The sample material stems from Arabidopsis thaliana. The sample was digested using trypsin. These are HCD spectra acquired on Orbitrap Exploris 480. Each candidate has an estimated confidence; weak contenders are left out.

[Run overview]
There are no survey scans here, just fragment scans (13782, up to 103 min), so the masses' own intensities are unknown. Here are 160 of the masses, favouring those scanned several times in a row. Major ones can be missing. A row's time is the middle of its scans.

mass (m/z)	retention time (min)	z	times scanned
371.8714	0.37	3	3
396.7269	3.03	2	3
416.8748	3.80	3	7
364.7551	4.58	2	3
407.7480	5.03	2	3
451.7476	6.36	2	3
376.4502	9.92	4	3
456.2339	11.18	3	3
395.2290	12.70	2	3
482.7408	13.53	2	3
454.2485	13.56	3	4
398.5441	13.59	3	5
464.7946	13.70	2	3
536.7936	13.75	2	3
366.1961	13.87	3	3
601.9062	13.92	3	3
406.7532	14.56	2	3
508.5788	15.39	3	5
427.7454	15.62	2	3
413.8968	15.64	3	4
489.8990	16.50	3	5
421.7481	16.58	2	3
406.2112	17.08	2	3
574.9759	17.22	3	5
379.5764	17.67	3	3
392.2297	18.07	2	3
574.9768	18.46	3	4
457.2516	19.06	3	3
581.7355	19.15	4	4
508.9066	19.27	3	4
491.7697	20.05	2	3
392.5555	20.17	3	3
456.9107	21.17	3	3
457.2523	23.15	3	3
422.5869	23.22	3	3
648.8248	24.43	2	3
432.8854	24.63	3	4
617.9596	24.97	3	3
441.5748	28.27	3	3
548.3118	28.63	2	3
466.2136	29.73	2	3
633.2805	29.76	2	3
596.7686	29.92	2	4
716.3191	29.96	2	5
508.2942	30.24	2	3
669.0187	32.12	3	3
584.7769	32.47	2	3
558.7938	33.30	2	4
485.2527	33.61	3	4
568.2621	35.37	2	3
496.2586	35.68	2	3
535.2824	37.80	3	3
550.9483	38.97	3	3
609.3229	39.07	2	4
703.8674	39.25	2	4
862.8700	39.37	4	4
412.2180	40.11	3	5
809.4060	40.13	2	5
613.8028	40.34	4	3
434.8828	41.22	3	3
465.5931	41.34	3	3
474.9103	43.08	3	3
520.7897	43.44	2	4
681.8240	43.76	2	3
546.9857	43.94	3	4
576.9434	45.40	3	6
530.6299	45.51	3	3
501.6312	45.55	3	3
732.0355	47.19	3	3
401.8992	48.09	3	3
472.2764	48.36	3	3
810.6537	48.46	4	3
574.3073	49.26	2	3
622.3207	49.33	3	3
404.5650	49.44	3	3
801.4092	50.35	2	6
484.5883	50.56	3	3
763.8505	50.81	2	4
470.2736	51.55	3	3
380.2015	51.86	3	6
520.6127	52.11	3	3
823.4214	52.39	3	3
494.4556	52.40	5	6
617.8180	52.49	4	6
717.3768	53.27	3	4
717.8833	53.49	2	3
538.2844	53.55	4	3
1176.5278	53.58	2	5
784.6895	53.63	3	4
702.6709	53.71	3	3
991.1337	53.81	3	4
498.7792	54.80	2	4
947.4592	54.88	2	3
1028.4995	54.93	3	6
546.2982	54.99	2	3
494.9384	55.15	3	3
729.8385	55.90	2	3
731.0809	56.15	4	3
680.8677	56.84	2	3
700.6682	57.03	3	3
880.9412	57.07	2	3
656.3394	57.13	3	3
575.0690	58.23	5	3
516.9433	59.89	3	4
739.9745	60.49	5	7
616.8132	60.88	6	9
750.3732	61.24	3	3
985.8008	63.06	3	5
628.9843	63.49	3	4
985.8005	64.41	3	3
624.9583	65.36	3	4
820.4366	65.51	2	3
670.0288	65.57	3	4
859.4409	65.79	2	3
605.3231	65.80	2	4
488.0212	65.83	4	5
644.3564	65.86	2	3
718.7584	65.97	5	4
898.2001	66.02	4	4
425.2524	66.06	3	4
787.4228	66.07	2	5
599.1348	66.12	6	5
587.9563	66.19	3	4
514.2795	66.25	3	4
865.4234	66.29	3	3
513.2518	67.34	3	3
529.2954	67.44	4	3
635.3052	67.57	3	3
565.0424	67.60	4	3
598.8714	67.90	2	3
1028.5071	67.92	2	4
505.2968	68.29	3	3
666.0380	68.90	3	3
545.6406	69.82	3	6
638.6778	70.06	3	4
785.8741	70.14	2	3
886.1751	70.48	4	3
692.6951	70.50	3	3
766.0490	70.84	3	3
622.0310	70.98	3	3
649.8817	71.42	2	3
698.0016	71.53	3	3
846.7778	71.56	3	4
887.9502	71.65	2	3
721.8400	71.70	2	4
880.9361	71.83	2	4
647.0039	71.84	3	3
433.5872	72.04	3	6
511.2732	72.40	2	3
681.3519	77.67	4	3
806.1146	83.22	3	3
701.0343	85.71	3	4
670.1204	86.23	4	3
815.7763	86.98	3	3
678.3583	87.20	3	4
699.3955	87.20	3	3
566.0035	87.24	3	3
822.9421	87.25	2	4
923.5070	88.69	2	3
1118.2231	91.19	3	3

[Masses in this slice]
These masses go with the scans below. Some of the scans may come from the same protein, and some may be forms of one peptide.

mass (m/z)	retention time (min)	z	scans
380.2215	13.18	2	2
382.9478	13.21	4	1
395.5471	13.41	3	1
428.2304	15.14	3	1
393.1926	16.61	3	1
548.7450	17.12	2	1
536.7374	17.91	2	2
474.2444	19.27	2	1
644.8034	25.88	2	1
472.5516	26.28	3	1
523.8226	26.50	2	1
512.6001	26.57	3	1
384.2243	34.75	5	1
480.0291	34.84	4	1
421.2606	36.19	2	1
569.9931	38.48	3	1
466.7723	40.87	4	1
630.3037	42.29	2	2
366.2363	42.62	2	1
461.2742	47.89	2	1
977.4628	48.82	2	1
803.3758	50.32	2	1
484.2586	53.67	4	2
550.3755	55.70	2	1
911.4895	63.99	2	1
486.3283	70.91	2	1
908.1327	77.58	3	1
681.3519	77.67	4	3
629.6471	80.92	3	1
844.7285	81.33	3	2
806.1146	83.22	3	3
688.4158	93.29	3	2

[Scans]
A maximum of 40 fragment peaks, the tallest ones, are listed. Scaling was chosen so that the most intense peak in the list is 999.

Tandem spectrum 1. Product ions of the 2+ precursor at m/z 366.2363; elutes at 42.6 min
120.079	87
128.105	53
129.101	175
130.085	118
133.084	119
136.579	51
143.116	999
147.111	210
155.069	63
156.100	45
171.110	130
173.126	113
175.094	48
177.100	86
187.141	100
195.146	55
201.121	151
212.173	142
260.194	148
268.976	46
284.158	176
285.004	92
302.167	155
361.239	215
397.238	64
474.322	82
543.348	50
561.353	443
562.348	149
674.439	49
ID: GLSLTLK
Confidence: almost certain
Ion assignments: {"y1": 147.11, "y2": 260.19, "y3": 361.24, "y4": 474.32, "y5": 561.35, "y6": 674.44, "b2": 171.11, "y1-H2O": 129.10, "y1-NH3": 130.09, "y5-H2O": 543.35, "a2": 143.12, "internal-LS-CO": 173.13, "internal-LS": 201.12, "internal-SLT-H2O": 284.16, "internal-SLT": 302.17}

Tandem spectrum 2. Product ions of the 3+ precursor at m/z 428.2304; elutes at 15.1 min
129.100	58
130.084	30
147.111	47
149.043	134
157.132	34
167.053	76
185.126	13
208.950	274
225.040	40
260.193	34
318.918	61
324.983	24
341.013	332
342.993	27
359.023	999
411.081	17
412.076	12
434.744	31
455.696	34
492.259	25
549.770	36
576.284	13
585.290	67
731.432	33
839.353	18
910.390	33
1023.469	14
ID: IADDHSRVELK
Confidence: highly likely
Ion assignments: {"y1": 147.11, "y2": 260.19, "y6": 731.43, "y7(2+)": 434.74, "y8(2+)": 492.26, "y9(2+)": 549.77, "y10(2+)": 585.29, "b2": 185.13, "b9": 1023.47, "y1-H2O": 129.10, "y1-NH3": 130.08, "y10-H2O(2+)": 576.28, "a2": 157.13}

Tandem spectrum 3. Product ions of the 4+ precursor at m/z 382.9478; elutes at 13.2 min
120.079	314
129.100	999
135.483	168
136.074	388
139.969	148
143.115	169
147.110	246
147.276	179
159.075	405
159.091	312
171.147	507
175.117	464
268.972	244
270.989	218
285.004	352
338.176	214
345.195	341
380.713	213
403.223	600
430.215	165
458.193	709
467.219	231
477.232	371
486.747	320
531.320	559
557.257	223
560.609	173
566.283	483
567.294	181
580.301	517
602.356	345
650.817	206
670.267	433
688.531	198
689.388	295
ID: VARDDPDASAKLDR
Confidence: almost certain
Ion assignments: {"y1": 175.12, "y3": 403.22, "y4": 531.32, "y5": 602.36, "y6": 689.39, "y6(2+)": 345.20, "y7(2+)": 380.71, "y9(2+)": 486.75, "y13(3+)": 477.23, "b5": 557.26, "a2": 143.12, "internal-ARDD": 458.19}

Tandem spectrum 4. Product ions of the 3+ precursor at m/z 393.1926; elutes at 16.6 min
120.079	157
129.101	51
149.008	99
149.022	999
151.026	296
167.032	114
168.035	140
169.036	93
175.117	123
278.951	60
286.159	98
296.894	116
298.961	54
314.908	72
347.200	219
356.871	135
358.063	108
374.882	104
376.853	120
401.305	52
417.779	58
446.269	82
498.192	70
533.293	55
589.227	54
ID: ASHSDFSVTAR
Confidence: highly likely
Ion assignments: {"y1": 175.12, "y3": 347.20, "y4": 446.27, "b5": 498.19, "immonium F": 120.08}

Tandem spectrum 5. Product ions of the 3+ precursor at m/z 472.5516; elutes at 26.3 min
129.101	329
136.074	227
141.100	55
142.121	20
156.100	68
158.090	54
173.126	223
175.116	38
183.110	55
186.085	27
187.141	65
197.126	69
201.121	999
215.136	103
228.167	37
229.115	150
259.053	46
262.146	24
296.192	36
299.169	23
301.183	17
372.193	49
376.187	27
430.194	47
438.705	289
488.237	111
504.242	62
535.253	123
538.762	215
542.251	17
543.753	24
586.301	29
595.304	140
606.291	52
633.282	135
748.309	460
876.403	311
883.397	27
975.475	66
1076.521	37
ID: HSDYYLPFSMR
Confidence: less likely
Ion assignments: {"y1": 175.12, "y8": 1076.52, "y8(2+)": 538.76, "b7": 876.40, "b7(2+)": 438.71, "y1-NH3": 158.09, "immonium Y": 136.07}

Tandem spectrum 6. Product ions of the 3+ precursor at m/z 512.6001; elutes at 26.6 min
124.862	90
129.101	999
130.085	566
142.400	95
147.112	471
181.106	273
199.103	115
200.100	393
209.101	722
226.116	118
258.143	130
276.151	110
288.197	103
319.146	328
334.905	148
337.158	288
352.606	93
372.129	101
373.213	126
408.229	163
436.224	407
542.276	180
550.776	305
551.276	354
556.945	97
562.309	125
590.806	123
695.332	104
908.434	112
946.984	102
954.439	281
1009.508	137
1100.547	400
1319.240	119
ID: HAQVPEEARELEK
Confidence: almost certain
Ion assignments: {"y1": 147.11, "y2": 276.15, "y6(2+)": 373.21, "y9": 1100.55, "y9(2+)": 550.78, "b2": 209.10, "b3": 337.16, "b4": 436.22, "b12(2+)": 695.33, "y1-H2O": 129.10, "y1-NH3": 130.09, "y2-H2O": 258.14, "b3-H2O": 319.15, "a2": 181.11, "a4": 408.23, "internal-AQ": 200.10, "y9(2+) 13C": 551.28}

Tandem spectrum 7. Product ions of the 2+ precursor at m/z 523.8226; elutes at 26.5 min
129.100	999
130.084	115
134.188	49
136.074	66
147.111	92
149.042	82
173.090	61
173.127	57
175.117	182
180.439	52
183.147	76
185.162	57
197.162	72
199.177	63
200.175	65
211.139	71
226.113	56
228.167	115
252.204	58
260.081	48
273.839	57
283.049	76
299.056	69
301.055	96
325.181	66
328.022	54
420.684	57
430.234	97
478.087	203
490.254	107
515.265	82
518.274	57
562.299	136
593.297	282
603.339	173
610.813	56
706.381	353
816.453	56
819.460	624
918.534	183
ID: KVIIYSPAR
Confidence: almost certain
Ion assignments: {"y1": 175.12, "y4": 430.23, "y5": 593.30, "y6": 706.38, "y7": 819.46, "y8": 918.53, "b2": 228.17, "b2-NH3": 211.14, "a2": 200.18, "immonium Y": 136.07}

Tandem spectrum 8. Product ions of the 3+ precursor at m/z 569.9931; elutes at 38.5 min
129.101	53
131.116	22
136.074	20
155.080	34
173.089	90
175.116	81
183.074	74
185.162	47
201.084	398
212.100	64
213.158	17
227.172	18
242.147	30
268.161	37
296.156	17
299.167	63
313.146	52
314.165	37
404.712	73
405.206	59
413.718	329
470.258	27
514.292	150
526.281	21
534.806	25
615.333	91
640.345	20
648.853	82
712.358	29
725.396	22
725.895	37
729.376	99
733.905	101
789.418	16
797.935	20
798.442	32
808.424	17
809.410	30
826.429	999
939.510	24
ID: IQGIPHLRPTEYKR
Confidence: highly likely
Ion assignments: {"y1": 175.12, "y10(2+)": 648.85, "y12(2+)": 733.91, "y13(2+)": 797.94, "b2": 242.15, "b3": 299.17, "y10-NH3(2+)": 640.35, "y12-NH3(2+)": 725.40, "y13-NH3(2+)": 789.42, "immonium Y": 136.07, "y12-NH3(2+) 13C": 725.90, "y13(2+) 13C": 798.44}
Looks chimeric with: EAIPNTPLER (2+), giving b2 201.08, b3 314.17, y4 514.29, y5 615.33, y6 729.38, y7 826.43, y8 939.51

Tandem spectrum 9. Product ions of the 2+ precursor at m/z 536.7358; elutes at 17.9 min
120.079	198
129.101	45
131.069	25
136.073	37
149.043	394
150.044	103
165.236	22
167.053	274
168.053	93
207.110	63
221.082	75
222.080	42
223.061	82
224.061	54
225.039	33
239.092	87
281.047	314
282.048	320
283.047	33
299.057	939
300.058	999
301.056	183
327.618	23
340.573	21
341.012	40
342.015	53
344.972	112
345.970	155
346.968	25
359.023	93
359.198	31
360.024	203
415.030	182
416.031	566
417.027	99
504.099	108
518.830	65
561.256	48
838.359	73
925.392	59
ID: FSGGYSDSPR
Confidence: highly likely
Ion assignments: {"y3": 359.20, "y5": 561.26, "y8": 838.36, "y9": 925.39, "a2": 207.11, "immonium F": 120.08, "immonium Y": 136.07}

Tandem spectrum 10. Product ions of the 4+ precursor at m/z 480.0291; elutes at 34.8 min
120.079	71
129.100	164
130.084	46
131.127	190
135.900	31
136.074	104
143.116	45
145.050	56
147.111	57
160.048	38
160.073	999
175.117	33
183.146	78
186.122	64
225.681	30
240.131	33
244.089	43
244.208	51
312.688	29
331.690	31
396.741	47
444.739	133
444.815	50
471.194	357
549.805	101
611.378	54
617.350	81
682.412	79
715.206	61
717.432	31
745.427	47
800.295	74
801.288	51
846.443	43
ID: IIRVEAHPIPEHPRPR
Confidence: highly likely
Ion assignments: {"y1": 175.12, "y5(2+)": 331.69, "y7(2+)": 444.74, "y9(2+)": 549.81, "b5": 611.38, "b6": 682.41}

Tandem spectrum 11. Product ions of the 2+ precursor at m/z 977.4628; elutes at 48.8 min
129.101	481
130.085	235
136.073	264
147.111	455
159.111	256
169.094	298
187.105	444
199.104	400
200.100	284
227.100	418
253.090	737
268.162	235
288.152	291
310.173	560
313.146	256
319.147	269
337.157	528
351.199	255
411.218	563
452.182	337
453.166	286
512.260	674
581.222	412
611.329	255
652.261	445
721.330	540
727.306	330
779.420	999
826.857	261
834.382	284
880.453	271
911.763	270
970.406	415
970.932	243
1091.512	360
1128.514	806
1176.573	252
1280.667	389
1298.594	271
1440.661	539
ID: SVTPEPTNPFYASSGQSGK
Confidence: highly likely
Ion assignments: {"y1": 147.11, "y8": 721.33, "y11": 1128.51, "y14": 1440.66, "b2": 187.11, "b3": 288.15, "y1-H2O": 129.10, "y1-NH3": 130.09, "b2-H2O": 169.09, "a2": 159.11, "internal-PTN": 313.15, "immonium Y": 136.07}

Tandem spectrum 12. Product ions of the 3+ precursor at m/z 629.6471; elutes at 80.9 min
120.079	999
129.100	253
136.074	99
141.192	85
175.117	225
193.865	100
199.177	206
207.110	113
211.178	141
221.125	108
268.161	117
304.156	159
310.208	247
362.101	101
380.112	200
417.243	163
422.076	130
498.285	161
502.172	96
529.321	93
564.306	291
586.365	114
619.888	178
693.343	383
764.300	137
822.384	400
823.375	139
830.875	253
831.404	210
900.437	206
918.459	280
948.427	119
ID: LIERDFGSFEEFLER
Confidence: almost certain
Ion assignments: {"y1": 175.12, "y2": 304.16, "y3": 417.24, "y4": 564.31, "y5": 693.34, "y6": 822.38, "y13(2+)": 830.88, "b8": 918.46, "b8-H2O": 900.44, "a2": 199.18, "immonium F": 120.08}

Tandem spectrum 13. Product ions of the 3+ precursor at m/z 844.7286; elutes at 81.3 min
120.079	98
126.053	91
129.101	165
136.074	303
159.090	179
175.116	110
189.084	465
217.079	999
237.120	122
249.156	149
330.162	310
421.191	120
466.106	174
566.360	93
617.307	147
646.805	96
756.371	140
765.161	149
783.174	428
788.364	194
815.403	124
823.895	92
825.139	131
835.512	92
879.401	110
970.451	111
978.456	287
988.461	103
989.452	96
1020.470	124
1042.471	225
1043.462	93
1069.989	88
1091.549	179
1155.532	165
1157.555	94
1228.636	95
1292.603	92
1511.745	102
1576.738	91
ID: SEIYTYEAPWHIYAM[Oxidation]NWSVR
Confidence: highly likely
Ion assignments: {"y1": 175.12, "y7": 879.40, "y8": 1042.47, "y9": 1155.53, "y10": 1292.60, "y10(2+)": 646.81, "y12(2+)": 788.36, "y13(2+)": 823.90, "y16(2+)": 1020.47, "b2": 217.08, "b3": 330.16, "y7-CH4SO": 815.40, "y9-CH4SO": 1091.55, "y12-CH4SO(2+)": 756.37, "y16-CH4SO(2+)": 988.46, "a2": 189.08, "internal-PWH": 421.19, "immonium Y": 136.07, "immonium W": 159.09}

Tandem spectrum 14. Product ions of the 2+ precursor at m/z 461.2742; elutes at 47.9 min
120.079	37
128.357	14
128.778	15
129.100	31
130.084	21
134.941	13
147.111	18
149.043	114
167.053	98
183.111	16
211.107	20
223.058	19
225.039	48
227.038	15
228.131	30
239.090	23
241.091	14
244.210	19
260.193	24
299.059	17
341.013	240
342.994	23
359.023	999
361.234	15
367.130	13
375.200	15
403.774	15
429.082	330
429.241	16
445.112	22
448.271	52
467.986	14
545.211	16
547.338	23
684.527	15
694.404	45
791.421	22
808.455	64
ID: INFVSTLK
Confidence: highly likely
Ion assignments: {"y1": 147.11, "y2": 260.19, "y3": 361.23, "y4": 448.27, "y5": 547.34, "y6": 694.40, "y7": 808.46, "b2": 228.13, "b3": 375.20, "y1-H2O": 129.10, "y1-NH3": 130.08, "y7-NH3": 791.42, "b2-NH3": 211.11, "immonium F": 120.08}

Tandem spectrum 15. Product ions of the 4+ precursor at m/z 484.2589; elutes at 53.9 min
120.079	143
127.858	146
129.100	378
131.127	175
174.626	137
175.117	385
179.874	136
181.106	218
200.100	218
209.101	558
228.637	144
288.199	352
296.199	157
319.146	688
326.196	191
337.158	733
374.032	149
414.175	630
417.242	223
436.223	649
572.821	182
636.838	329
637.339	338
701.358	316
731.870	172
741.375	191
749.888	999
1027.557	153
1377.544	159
Relative to scan 6, the neutral mass is about 398.23 Da heavier. Recurring here: that scan's b2, b3 and b4. Shifted by that mass, divided by the ion's charge: scan 6's y9(2+) to 749.89 (y12(2+) here).
ID: HAQVPEEARELEKELR
Confidence: almost certain
Ion assignments: {"y1": 175.12, "y2": 288.20, "y3": 417.24, "y10(2+)": 636.84, "y11(2+)": 701.36, "y12(2+)": 749.89, "b2": 209.10, "b3": 337.16, "b4": 436.22, "y12-NH3(2+)": 741.38, "b3-H2O": 319.15, "a2": 181.11, "internal-AQ": 200.10, "y10(2+) 13C": 637.34}

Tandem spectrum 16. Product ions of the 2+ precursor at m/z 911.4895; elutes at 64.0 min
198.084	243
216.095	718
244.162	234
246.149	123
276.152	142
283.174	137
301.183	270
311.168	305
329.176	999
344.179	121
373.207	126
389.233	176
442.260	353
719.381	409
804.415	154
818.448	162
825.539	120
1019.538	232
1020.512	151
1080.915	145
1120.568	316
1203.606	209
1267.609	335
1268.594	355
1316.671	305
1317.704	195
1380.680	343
ID: NTLLIM[Oxidation]TSNVGSSVIEK
Confidence: almost certain
Ion assignments: {"y2": 276.15, "y3": 389.23, "y7": 719.38, "y8": 818.45, "y10": 1019.54, "y11": 1120.57, "y12": 1267.61, "y13": 1380.68, "b2": 216.10, "b3": 329.18, "b4": 442.26, "y12-CH4SO": 1203.61, "b2-H2O": 198.08, "b3-H2O": 311.17, "a3": 301.18}

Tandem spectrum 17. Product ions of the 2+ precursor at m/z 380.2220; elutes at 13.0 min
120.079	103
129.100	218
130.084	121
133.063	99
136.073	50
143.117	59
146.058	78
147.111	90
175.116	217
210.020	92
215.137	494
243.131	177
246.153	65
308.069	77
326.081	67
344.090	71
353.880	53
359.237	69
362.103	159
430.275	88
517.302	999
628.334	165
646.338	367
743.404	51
ID: LESAIAR
Confidence: almost certain
Ion assignments: {"y1": 175.12, "y2": 246.15, "y3": 359.24, "y4": 430.28, "y5": 517.30, "y6": 646.34, "b2": 243.13, "y6-H2O": 628.33, "a2": 215.14}

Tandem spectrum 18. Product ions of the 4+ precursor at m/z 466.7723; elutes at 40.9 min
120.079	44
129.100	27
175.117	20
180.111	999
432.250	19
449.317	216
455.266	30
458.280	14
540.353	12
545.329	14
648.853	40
Compared with scan 8, the neutral mass is about 156.10 Da heavier. Recurring here: that scan's y1 and y10(2+). Shifted by that mass: that scan's b3 to 455.27 (b4 here).
ID: RIQGIPHLRPTEYKR
Confidence: highly likely
Ion assignments: {"y1": 175.12, "y10(2+)": 648.85, "b4": 455.27, "b8(2+)": 458.28}

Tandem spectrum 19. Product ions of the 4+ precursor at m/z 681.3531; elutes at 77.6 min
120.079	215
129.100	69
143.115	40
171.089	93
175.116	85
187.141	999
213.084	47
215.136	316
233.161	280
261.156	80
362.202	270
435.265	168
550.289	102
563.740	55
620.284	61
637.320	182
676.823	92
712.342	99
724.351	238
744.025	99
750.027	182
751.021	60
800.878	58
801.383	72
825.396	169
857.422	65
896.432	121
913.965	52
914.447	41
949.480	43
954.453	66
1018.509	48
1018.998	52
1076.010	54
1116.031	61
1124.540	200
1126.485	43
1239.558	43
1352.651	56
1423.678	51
ID: TIFIPDKEC[Carbamidomethyl]QRPDLLATSSDFLR
Confidence: almost certain
Ion assignments: {"y1": 175.12, "y3": 435.27, "y4": 550.29, "y5": 637.32, "y6": 724.35, "y7": 825.40, "y8": 896.43, "y16(2+)": 954.45, "y18(2+)": 1076.01, "y19(2+)": 1124.54, "y19(3+)": 750.03, "b2": 215.14, "b3": 362.20, "b13(2+)": 800.88, "b14(2+)": 857.42, "b15(2+)": 913.97, "b16(2+)": 949.48, "y19-NH3(2+)": 1116.03, "a2": 187.14, "internal-PD": 213.08, "internal-IF-CO": 233.16, "internal-IF": 261.16, "immonium F": 120.08, "b13(2+) 13C": 801.38}

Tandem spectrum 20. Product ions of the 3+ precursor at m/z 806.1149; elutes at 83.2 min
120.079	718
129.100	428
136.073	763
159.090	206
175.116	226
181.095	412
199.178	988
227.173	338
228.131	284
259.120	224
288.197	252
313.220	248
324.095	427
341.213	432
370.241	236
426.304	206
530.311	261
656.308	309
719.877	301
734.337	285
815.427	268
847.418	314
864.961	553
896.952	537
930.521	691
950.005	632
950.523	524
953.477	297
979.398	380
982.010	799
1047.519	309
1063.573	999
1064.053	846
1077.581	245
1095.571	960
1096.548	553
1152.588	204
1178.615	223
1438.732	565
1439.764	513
ID: ILGGIGIVILSTSQGIM[Oxidation]TDREAR
Confidence: highly likely
Ion assignments: {"y1": 175.12, "y13(2+)": 734.34, "y15(2+)": 847.42, "y16(2+)": 896.95, "y18(2+)": 982.01, "y21(2+)": 1095.57, "b2": 227.17, "b4": 341.21, "y18-CH4SO(2+)": 950.01, "y21-CH4SO(2+)": 1063.57, "a2": 199.18, "a4": 313.22, "internal-LGG": 228.13}

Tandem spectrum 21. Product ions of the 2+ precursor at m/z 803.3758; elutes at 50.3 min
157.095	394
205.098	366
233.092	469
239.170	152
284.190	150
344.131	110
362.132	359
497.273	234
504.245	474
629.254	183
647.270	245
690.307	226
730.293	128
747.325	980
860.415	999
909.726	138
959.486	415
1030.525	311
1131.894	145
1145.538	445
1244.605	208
ID: TMEVDAVIGADGANSR
Confidence: highly likely
Ion assignments: {"y5": 504.25, "y7": 690.31, "y8": 747.33, "y9": 860.42, "y10": 959.49, "y11": 1030.53, "y12": 1145.54, "y13": 1244.61, "b2": 233.09, "b3": 362.13, "b6": 647.27, "y8-NH3": 730.29, "b6-H2O": 629.25, "a2": 205.10, "internal-AVI": 284.19}

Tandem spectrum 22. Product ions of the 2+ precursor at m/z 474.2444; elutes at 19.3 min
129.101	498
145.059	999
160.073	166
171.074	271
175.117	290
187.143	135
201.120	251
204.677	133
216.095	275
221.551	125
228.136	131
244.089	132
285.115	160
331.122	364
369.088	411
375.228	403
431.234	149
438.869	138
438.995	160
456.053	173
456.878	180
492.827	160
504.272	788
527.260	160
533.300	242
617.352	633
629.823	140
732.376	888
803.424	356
ID: SGADIETVR
Confidence: almost certain
Ion assignments: {"y1": 175.12, "y3": 375.23, "y4": 504.27, "y5": 617.35, "y6": 732.38, "y7": 803.42, "b2": 145.06, "b3": 216.10, "b4": 331.12, "internal-TV": 201.12, "internal-GAD": 244.09}

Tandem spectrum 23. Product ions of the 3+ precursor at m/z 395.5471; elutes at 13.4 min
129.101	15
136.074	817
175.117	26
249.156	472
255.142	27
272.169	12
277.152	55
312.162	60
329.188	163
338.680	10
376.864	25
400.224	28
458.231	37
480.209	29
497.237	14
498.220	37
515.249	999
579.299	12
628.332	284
ID: none found

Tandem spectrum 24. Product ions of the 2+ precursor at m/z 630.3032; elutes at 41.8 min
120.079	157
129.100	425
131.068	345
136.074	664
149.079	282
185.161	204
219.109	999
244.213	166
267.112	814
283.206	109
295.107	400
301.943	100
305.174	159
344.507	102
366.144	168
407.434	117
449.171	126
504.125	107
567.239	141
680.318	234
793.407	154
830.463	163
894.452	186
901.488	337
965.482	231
ID: YMATIIM[Oxidation]DSAK
Confidence: almost certain
Ion assignments: {"y3": 305.17, "y5": 567.24, "y6": 680.32, "y7": 793.41, "y8": 894.45, "y9": 965.48, "b2": 295.11, "b3": 366.14, "y1-H2O": 129.10, "y9-CH4SO": 901.49, "a2": 267.11, "immonium Y": 136.07}

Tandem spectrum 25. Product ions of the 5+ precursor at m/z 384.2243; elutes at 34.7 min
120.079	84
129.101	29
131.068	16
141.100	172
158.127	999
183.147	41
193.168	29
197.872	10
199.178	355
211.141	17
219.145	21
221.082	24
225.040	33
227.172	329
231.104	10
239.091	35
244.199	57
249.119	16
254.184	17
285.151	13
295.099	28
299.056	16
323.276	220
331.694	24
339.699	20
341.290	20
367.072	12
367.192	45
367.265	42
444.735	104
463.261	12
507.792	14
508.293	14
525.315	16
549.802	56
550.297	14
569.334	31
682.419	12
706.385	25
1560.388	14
The same neutral mass as scan 10, at another charge and at about the same time. Recurring here: that scan's b6, y5(2+), y7(2+) and y9(2+).
ID: IIRVEAHPIPEHPRPR
Confidence: highly likely
Ion assignments: {"y4": 525.32, "y5(2+)": 331.69, "y7(2+)": 444.74, "y9(2+)": 549.80, "b2": 227.17, "b6": 682.42, "y4-NH3": 508.29, "a2": 199.18}

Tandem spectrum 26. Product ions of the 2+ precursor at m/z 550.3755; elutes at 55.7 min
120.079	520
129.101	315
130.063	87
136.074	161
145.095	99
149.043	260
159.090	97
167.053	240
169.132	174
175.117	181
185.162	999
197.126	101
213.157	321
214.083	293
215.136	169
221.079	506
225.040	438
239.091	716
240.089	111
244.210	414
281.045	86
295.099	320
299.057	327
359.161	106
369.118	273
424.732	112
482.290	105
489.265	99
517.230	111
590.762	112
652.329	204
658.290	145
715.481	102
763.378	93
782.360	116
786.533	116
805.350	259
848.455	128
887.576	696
ID: VITALTLLKK
Confidence: about even
Ion assignments: {"y7": 786.53, "y8": 887.58, "b2": 213.16, "y1-H2O": 129.10, "a2": 185.16}

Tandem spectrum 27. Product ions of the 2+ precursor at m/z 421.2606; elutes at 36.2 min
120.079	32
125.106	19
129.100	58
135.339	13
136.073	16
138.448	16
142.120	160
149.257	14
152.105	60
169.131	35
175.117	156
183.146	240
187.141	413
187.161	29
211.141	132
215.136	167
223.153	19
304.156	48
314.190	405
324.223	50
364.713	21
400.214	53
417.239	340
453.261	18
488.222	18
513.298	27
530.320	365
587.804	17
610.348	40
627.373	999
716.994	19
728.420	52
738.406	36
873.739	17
ID: ITPLLER
Confidence: almost certain
Ion assignments: {"y1": 175.12, "y2": 304.16, "y3": 417.24, "y4": 530.32, "y5": 627.37, "y5(2+)": 314.19, "y6": 728.42, "y6(2+)": 364.71, "b2": 215.14, "y3-NH3": 400.21, "y4-NH3": 513.30, "y5-NH3": 610.35, "a2": 187.14, "internal-PL-CO": 183.15, "internal-PL": 211.14, "internal-PLL": 324.22, "internal-PLLE": 453.26}

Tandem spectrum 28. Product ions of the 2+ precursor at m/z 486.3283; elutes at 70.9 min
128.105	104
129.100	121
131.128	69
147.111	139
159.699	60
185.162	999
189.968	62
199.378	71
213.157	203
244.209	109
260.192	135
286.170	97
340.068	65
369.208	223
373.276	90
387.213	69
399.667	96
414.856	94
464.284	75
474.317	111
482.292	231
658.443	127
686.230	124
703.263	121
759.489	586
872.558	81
ID: VITALTLLK
Confidence: almost certain
Ion assignments: {"y1": 147.11, "y2": 260.19, "y3": 373.28, "y4": 474.32, "y6": 658.44, "y7": 759.49, "b2": 213.16, "y1-H2O": 129.10, "a2": 185.16, "internal-ITA": 286.17}

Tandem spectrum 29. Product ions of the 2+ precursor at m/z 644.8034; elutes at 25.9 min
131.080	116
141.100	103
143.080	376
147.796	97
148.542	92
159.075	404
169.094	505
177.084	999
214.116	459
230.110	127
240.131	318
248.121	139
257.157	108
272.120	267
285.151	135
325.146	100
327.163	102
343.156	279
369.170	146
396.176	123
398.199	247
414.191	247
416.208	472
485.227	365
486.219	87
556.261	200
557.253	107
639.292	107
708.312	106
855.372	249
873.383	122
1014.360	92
ID: AAAAEAATSEPAASA
Confidence: almost certain
Ion assignments: {"y2": 177.08, "y3": 248.12, "y5": 416.21, "b2": 143.08, "b3": 214.12, "b4": 285.15, "b5": 414.19, "b6": 485.23, "b7": 556.26, "b10": 873.38, "y2-H2O": 159.08, "y3-H2O": 230.11, "y5-H2O": 398.20, "b5-H2O": 396.18, "b8-H2O": 639.29, "b10-H2O": 855.37, "a4": 257.16, "internal-PA-CO": 141.10, "internal-PA": 169.09, "internal-PAA": 240.13, "internal-AAE": 272.12, "internal-PAAS": 327.16, "internal-AAAE": 343.16, "internal-EPAA": 369.17}

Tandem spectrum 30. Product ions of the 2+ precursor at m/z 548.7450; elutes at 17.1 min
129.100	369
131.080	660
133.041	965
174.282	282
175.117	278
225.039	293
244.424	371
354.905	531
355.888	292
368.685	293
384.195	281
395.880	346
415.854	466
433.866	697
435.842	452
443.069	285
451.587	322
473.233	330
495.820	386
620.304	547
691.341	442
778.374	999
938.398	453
ID: SAC[Carbamidomethyl]SAFNSPR
Confidence: almost certain
Ion assignments: {"y1": 175.12, "y4": 473.23, "y5": 620.30, "y6": 691.34, "y7": 778.37, "y8": 938.40, "a2": 131.08, "immonium C(cam)": 133.04}

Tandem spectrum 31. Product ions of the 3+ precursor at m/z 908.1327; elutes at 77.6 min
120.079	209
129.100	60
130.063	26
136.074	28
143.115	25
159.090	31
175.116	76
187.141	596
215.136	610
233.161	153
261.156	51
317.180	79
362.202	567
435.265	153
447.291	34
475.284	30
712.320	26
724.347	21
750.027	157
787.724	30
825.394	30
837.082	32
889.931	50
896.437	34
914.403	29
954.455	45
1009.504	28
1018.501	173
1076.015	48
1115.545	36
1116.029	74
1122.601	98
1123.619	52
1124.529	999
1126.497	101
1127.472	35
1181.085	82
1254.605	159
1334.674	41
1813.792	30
The same neutral mass as scan 19, at another charge and at about the same time. The peaks in common include scan 19's y1, y3, y6, y7, y8, y16(2+), y18(2+) and y19(2+).
ID: TIFIPDKEC[Carbamidomethyl]QRPDLLATSSDFLR
Confidence: almost certain
Ion assignments: {"y1": 175.12, "y3": 435.27, "y6": 724.35, "y7": 825.39, "y8": 896.44, "y10": 1122.60, "y12": 1334.67, "y15(2+)": 889.93, "y16(2+)": 954.46, "y17(2+)": 1018.50, "y18(2+)": 1076.02, "y19(2+)": 1124.53, "y20(2+)": 1181.09, "y20(3+)": 787.72, "y21(2+)": 1254.61, "b2": 215.14, "b3": 362.20, "b4": 475.28, "y17-H2O(2+)": 1009.50, "y19-H2O(2+)": 1115.55, "y19-NH3(2+)": 1116.03, "a2": 187.14, "a4": 447.29, "internal-IF-CO": 233.16, "internal-IF": 261.16, "immonium F": 120.08}

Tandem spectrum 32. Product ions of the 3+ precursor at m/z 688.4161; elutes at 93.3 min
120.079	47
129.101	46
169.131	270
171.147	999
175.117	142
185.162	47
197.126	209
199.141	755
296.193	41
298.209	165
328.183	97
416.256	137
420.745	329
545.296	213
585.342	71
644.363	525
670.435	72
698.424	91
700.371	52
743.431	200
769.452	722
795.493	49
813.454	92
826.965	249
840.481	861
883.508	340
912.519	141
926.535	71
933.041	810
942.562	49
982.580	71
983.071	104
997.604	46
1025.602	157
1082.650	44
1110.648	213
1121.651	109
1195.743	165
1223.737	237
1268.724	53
ID: VVVLDIRFPALPVVELQR
Confidence: almost certain
Ion assignments: {"y1": 175.12, "y3": 416.26, "y4": 545.30, "y5": 644.36, "y6": 743.43, "y7": 840.48, "y7(2+)": 420.75, "y10": 1121.65, "y11": 1268.72, "y13(2+)": 769.45, "y14(2+)": 826.97, "y15(2+)": 883.51, "y16(2+)": 933.04, "y17(2+)": 982.58, "b2": 199.14, "b3": 298.21, "b7": 795.49, "b8": 942.56, "b10": 1110.65, "b11": 1223.74, "a2": 171.15, "a10": 1082.65, "a11": 1195.74, "internal-PV-CO": 169.13, "internal-PV": 197.13, "internal-PVV": 296.19, "internal-VLD": 328.18, "immonium F": 120.08}

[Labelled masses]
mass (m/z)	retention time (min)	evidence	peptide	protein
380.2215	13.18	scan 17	LESAIAR	FSD2
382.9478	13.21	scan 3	VARDDPDASAKLDR	REC2
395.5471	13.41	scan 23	not assigned	-
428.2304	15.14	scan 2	IADDHSRVELK	LWD1
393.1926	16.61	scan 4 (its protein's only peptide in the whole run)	ASHSDFSVTAR	CYP51G1 (rests on one peptide)
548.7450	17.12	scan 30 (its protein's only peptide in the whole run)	SAC[Carbamidomethyl]SAFNSPR	Thaumatin-like protein (A0A178W659) (rests on one peptide)
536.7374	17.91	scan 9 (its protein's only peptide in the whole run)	FSGGYSDSPR	FIP2 (rests on one peptide)
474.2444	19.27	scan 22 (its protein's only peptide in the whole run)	SGADIETVR	MBF1A (or a close relative) (rests on one peptide)
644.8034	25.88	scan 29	AAAAEAATSEPAASA	RPL15
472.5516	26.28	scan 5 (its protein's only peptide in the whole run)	HSDYYLPFSMR (only a guess)	hypothetical protein (A0A5S9UAB3), if the peptide is right (rests on one peptide)
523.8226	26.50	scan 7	KVIIYSPAR	FRO1
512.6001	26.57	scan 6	HAQVPEEARELEK	CLPC1
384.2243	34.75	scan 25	IIRVEAHPIPEHPRPR	CHLP
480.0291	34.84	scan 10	IIRVEAHPIPEHPRPR	CHLP
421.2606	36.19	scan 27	ITPLLER	PBB1 (or a close relative)
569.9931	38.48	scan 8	IQGIPHLRPTEYKR	RPL34B
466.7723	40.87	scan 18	RIQGIPHLRPTEYKR	RPL34B
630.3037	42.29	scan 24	YMATIIM[Oxidation]DSAK	LWD1
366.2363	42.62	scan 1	GLSLTLK	At1g79010 (or a close relative)
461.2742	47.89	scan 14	INFVSTLK	FRO1
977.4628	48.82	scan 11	SVTPEPTNPFYASSGQSGK	TOC159
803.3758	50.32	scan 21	TMEVDAVIGADGANSR	CHLP
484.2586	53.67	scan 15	HAQVPEEARELEKELR	CLPC1
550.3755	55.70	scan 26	VITALTLLKK (uncertain)	PBB1, if the peptide is right
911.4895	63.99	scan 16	NTLLIM[Oxidation]TSNVGSSVIEK	CLPC1 (or a close relative)
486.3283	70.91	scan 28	VITALTLLK	PBB1
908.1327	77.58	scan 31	TIFIPDKEC[Carbamidomethyl]QRPDLLATSSDFLR	LWD1
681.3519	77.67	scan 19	TIFIPDKEC[Carbamidomethyl]QRPDLLATSSDFLR	LWD1
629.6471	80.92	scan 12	LIERDFGSFEEFLER	FSD2
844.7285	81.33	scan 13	SEIYTYEAPWHIYAM[Oxidation]NWSVR	LWD1
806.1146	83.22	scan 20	ILGGIGIVILSTSQGIM[Oxidation]TDREAR	rps8
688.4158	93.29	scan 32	VVVLDIRFPALPVVELQR	LWD1

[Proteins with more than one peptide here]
- Scans 2, 13, 19, 24, 31 and 32: 5 peptides of WD repeat-containing protein LWD1 (LWD1, Q9LPV9). These scans cover residues 19-38, 87-109, 113-123 and 237-265 of its 346 residues.
- Scans 6, 15 and 16: 3 peptides of Chaperone protein ClpC1, chloroplastic (CLPC1, Q9FI56). These scans cover residues 500-515 and 751-767 of its 929 residues. 1 of the peptides could also come from a close relative.
- Scans 7 and 14: 2 peptides of NADH dehydrogenase [ubiquinone] iron-sulfur protein 4, mitochondrial (FRO1, Q9FJW4). These scans cover residues 53-61 and 76-83 of its 154 residues.
- Scans 8 and 18: 2 peptides of Large ribosomal subunit protein eL34y (RPL34B, Q9FE65). These scans cover residues 50-64 of its 119 residues.
- Scans 10, 21 and 25: 2 peptides of Geranylgeranyl diphosphate reductase, chloroplastic (CHLP, Q9CA67). These scans cover residues 202-217 and 307-322 of its 467 residues.
- Scans 12 and 17: 2 peptides of Superoxide dismutase [Fe] 2, chloroplastic (FSD2, Q9LU64). These scans cover residues 151-165 and 263-269 of its 305 residues.
- Scans 27 and 28: 2 peptides of Proteasome subunit beta type-7-A (PBB1, O23710). These scans cover residues 115-123 and 255-261 of its 273 residues. 1 of the peptides could also come from a close relative. Scan 26 may belong here too.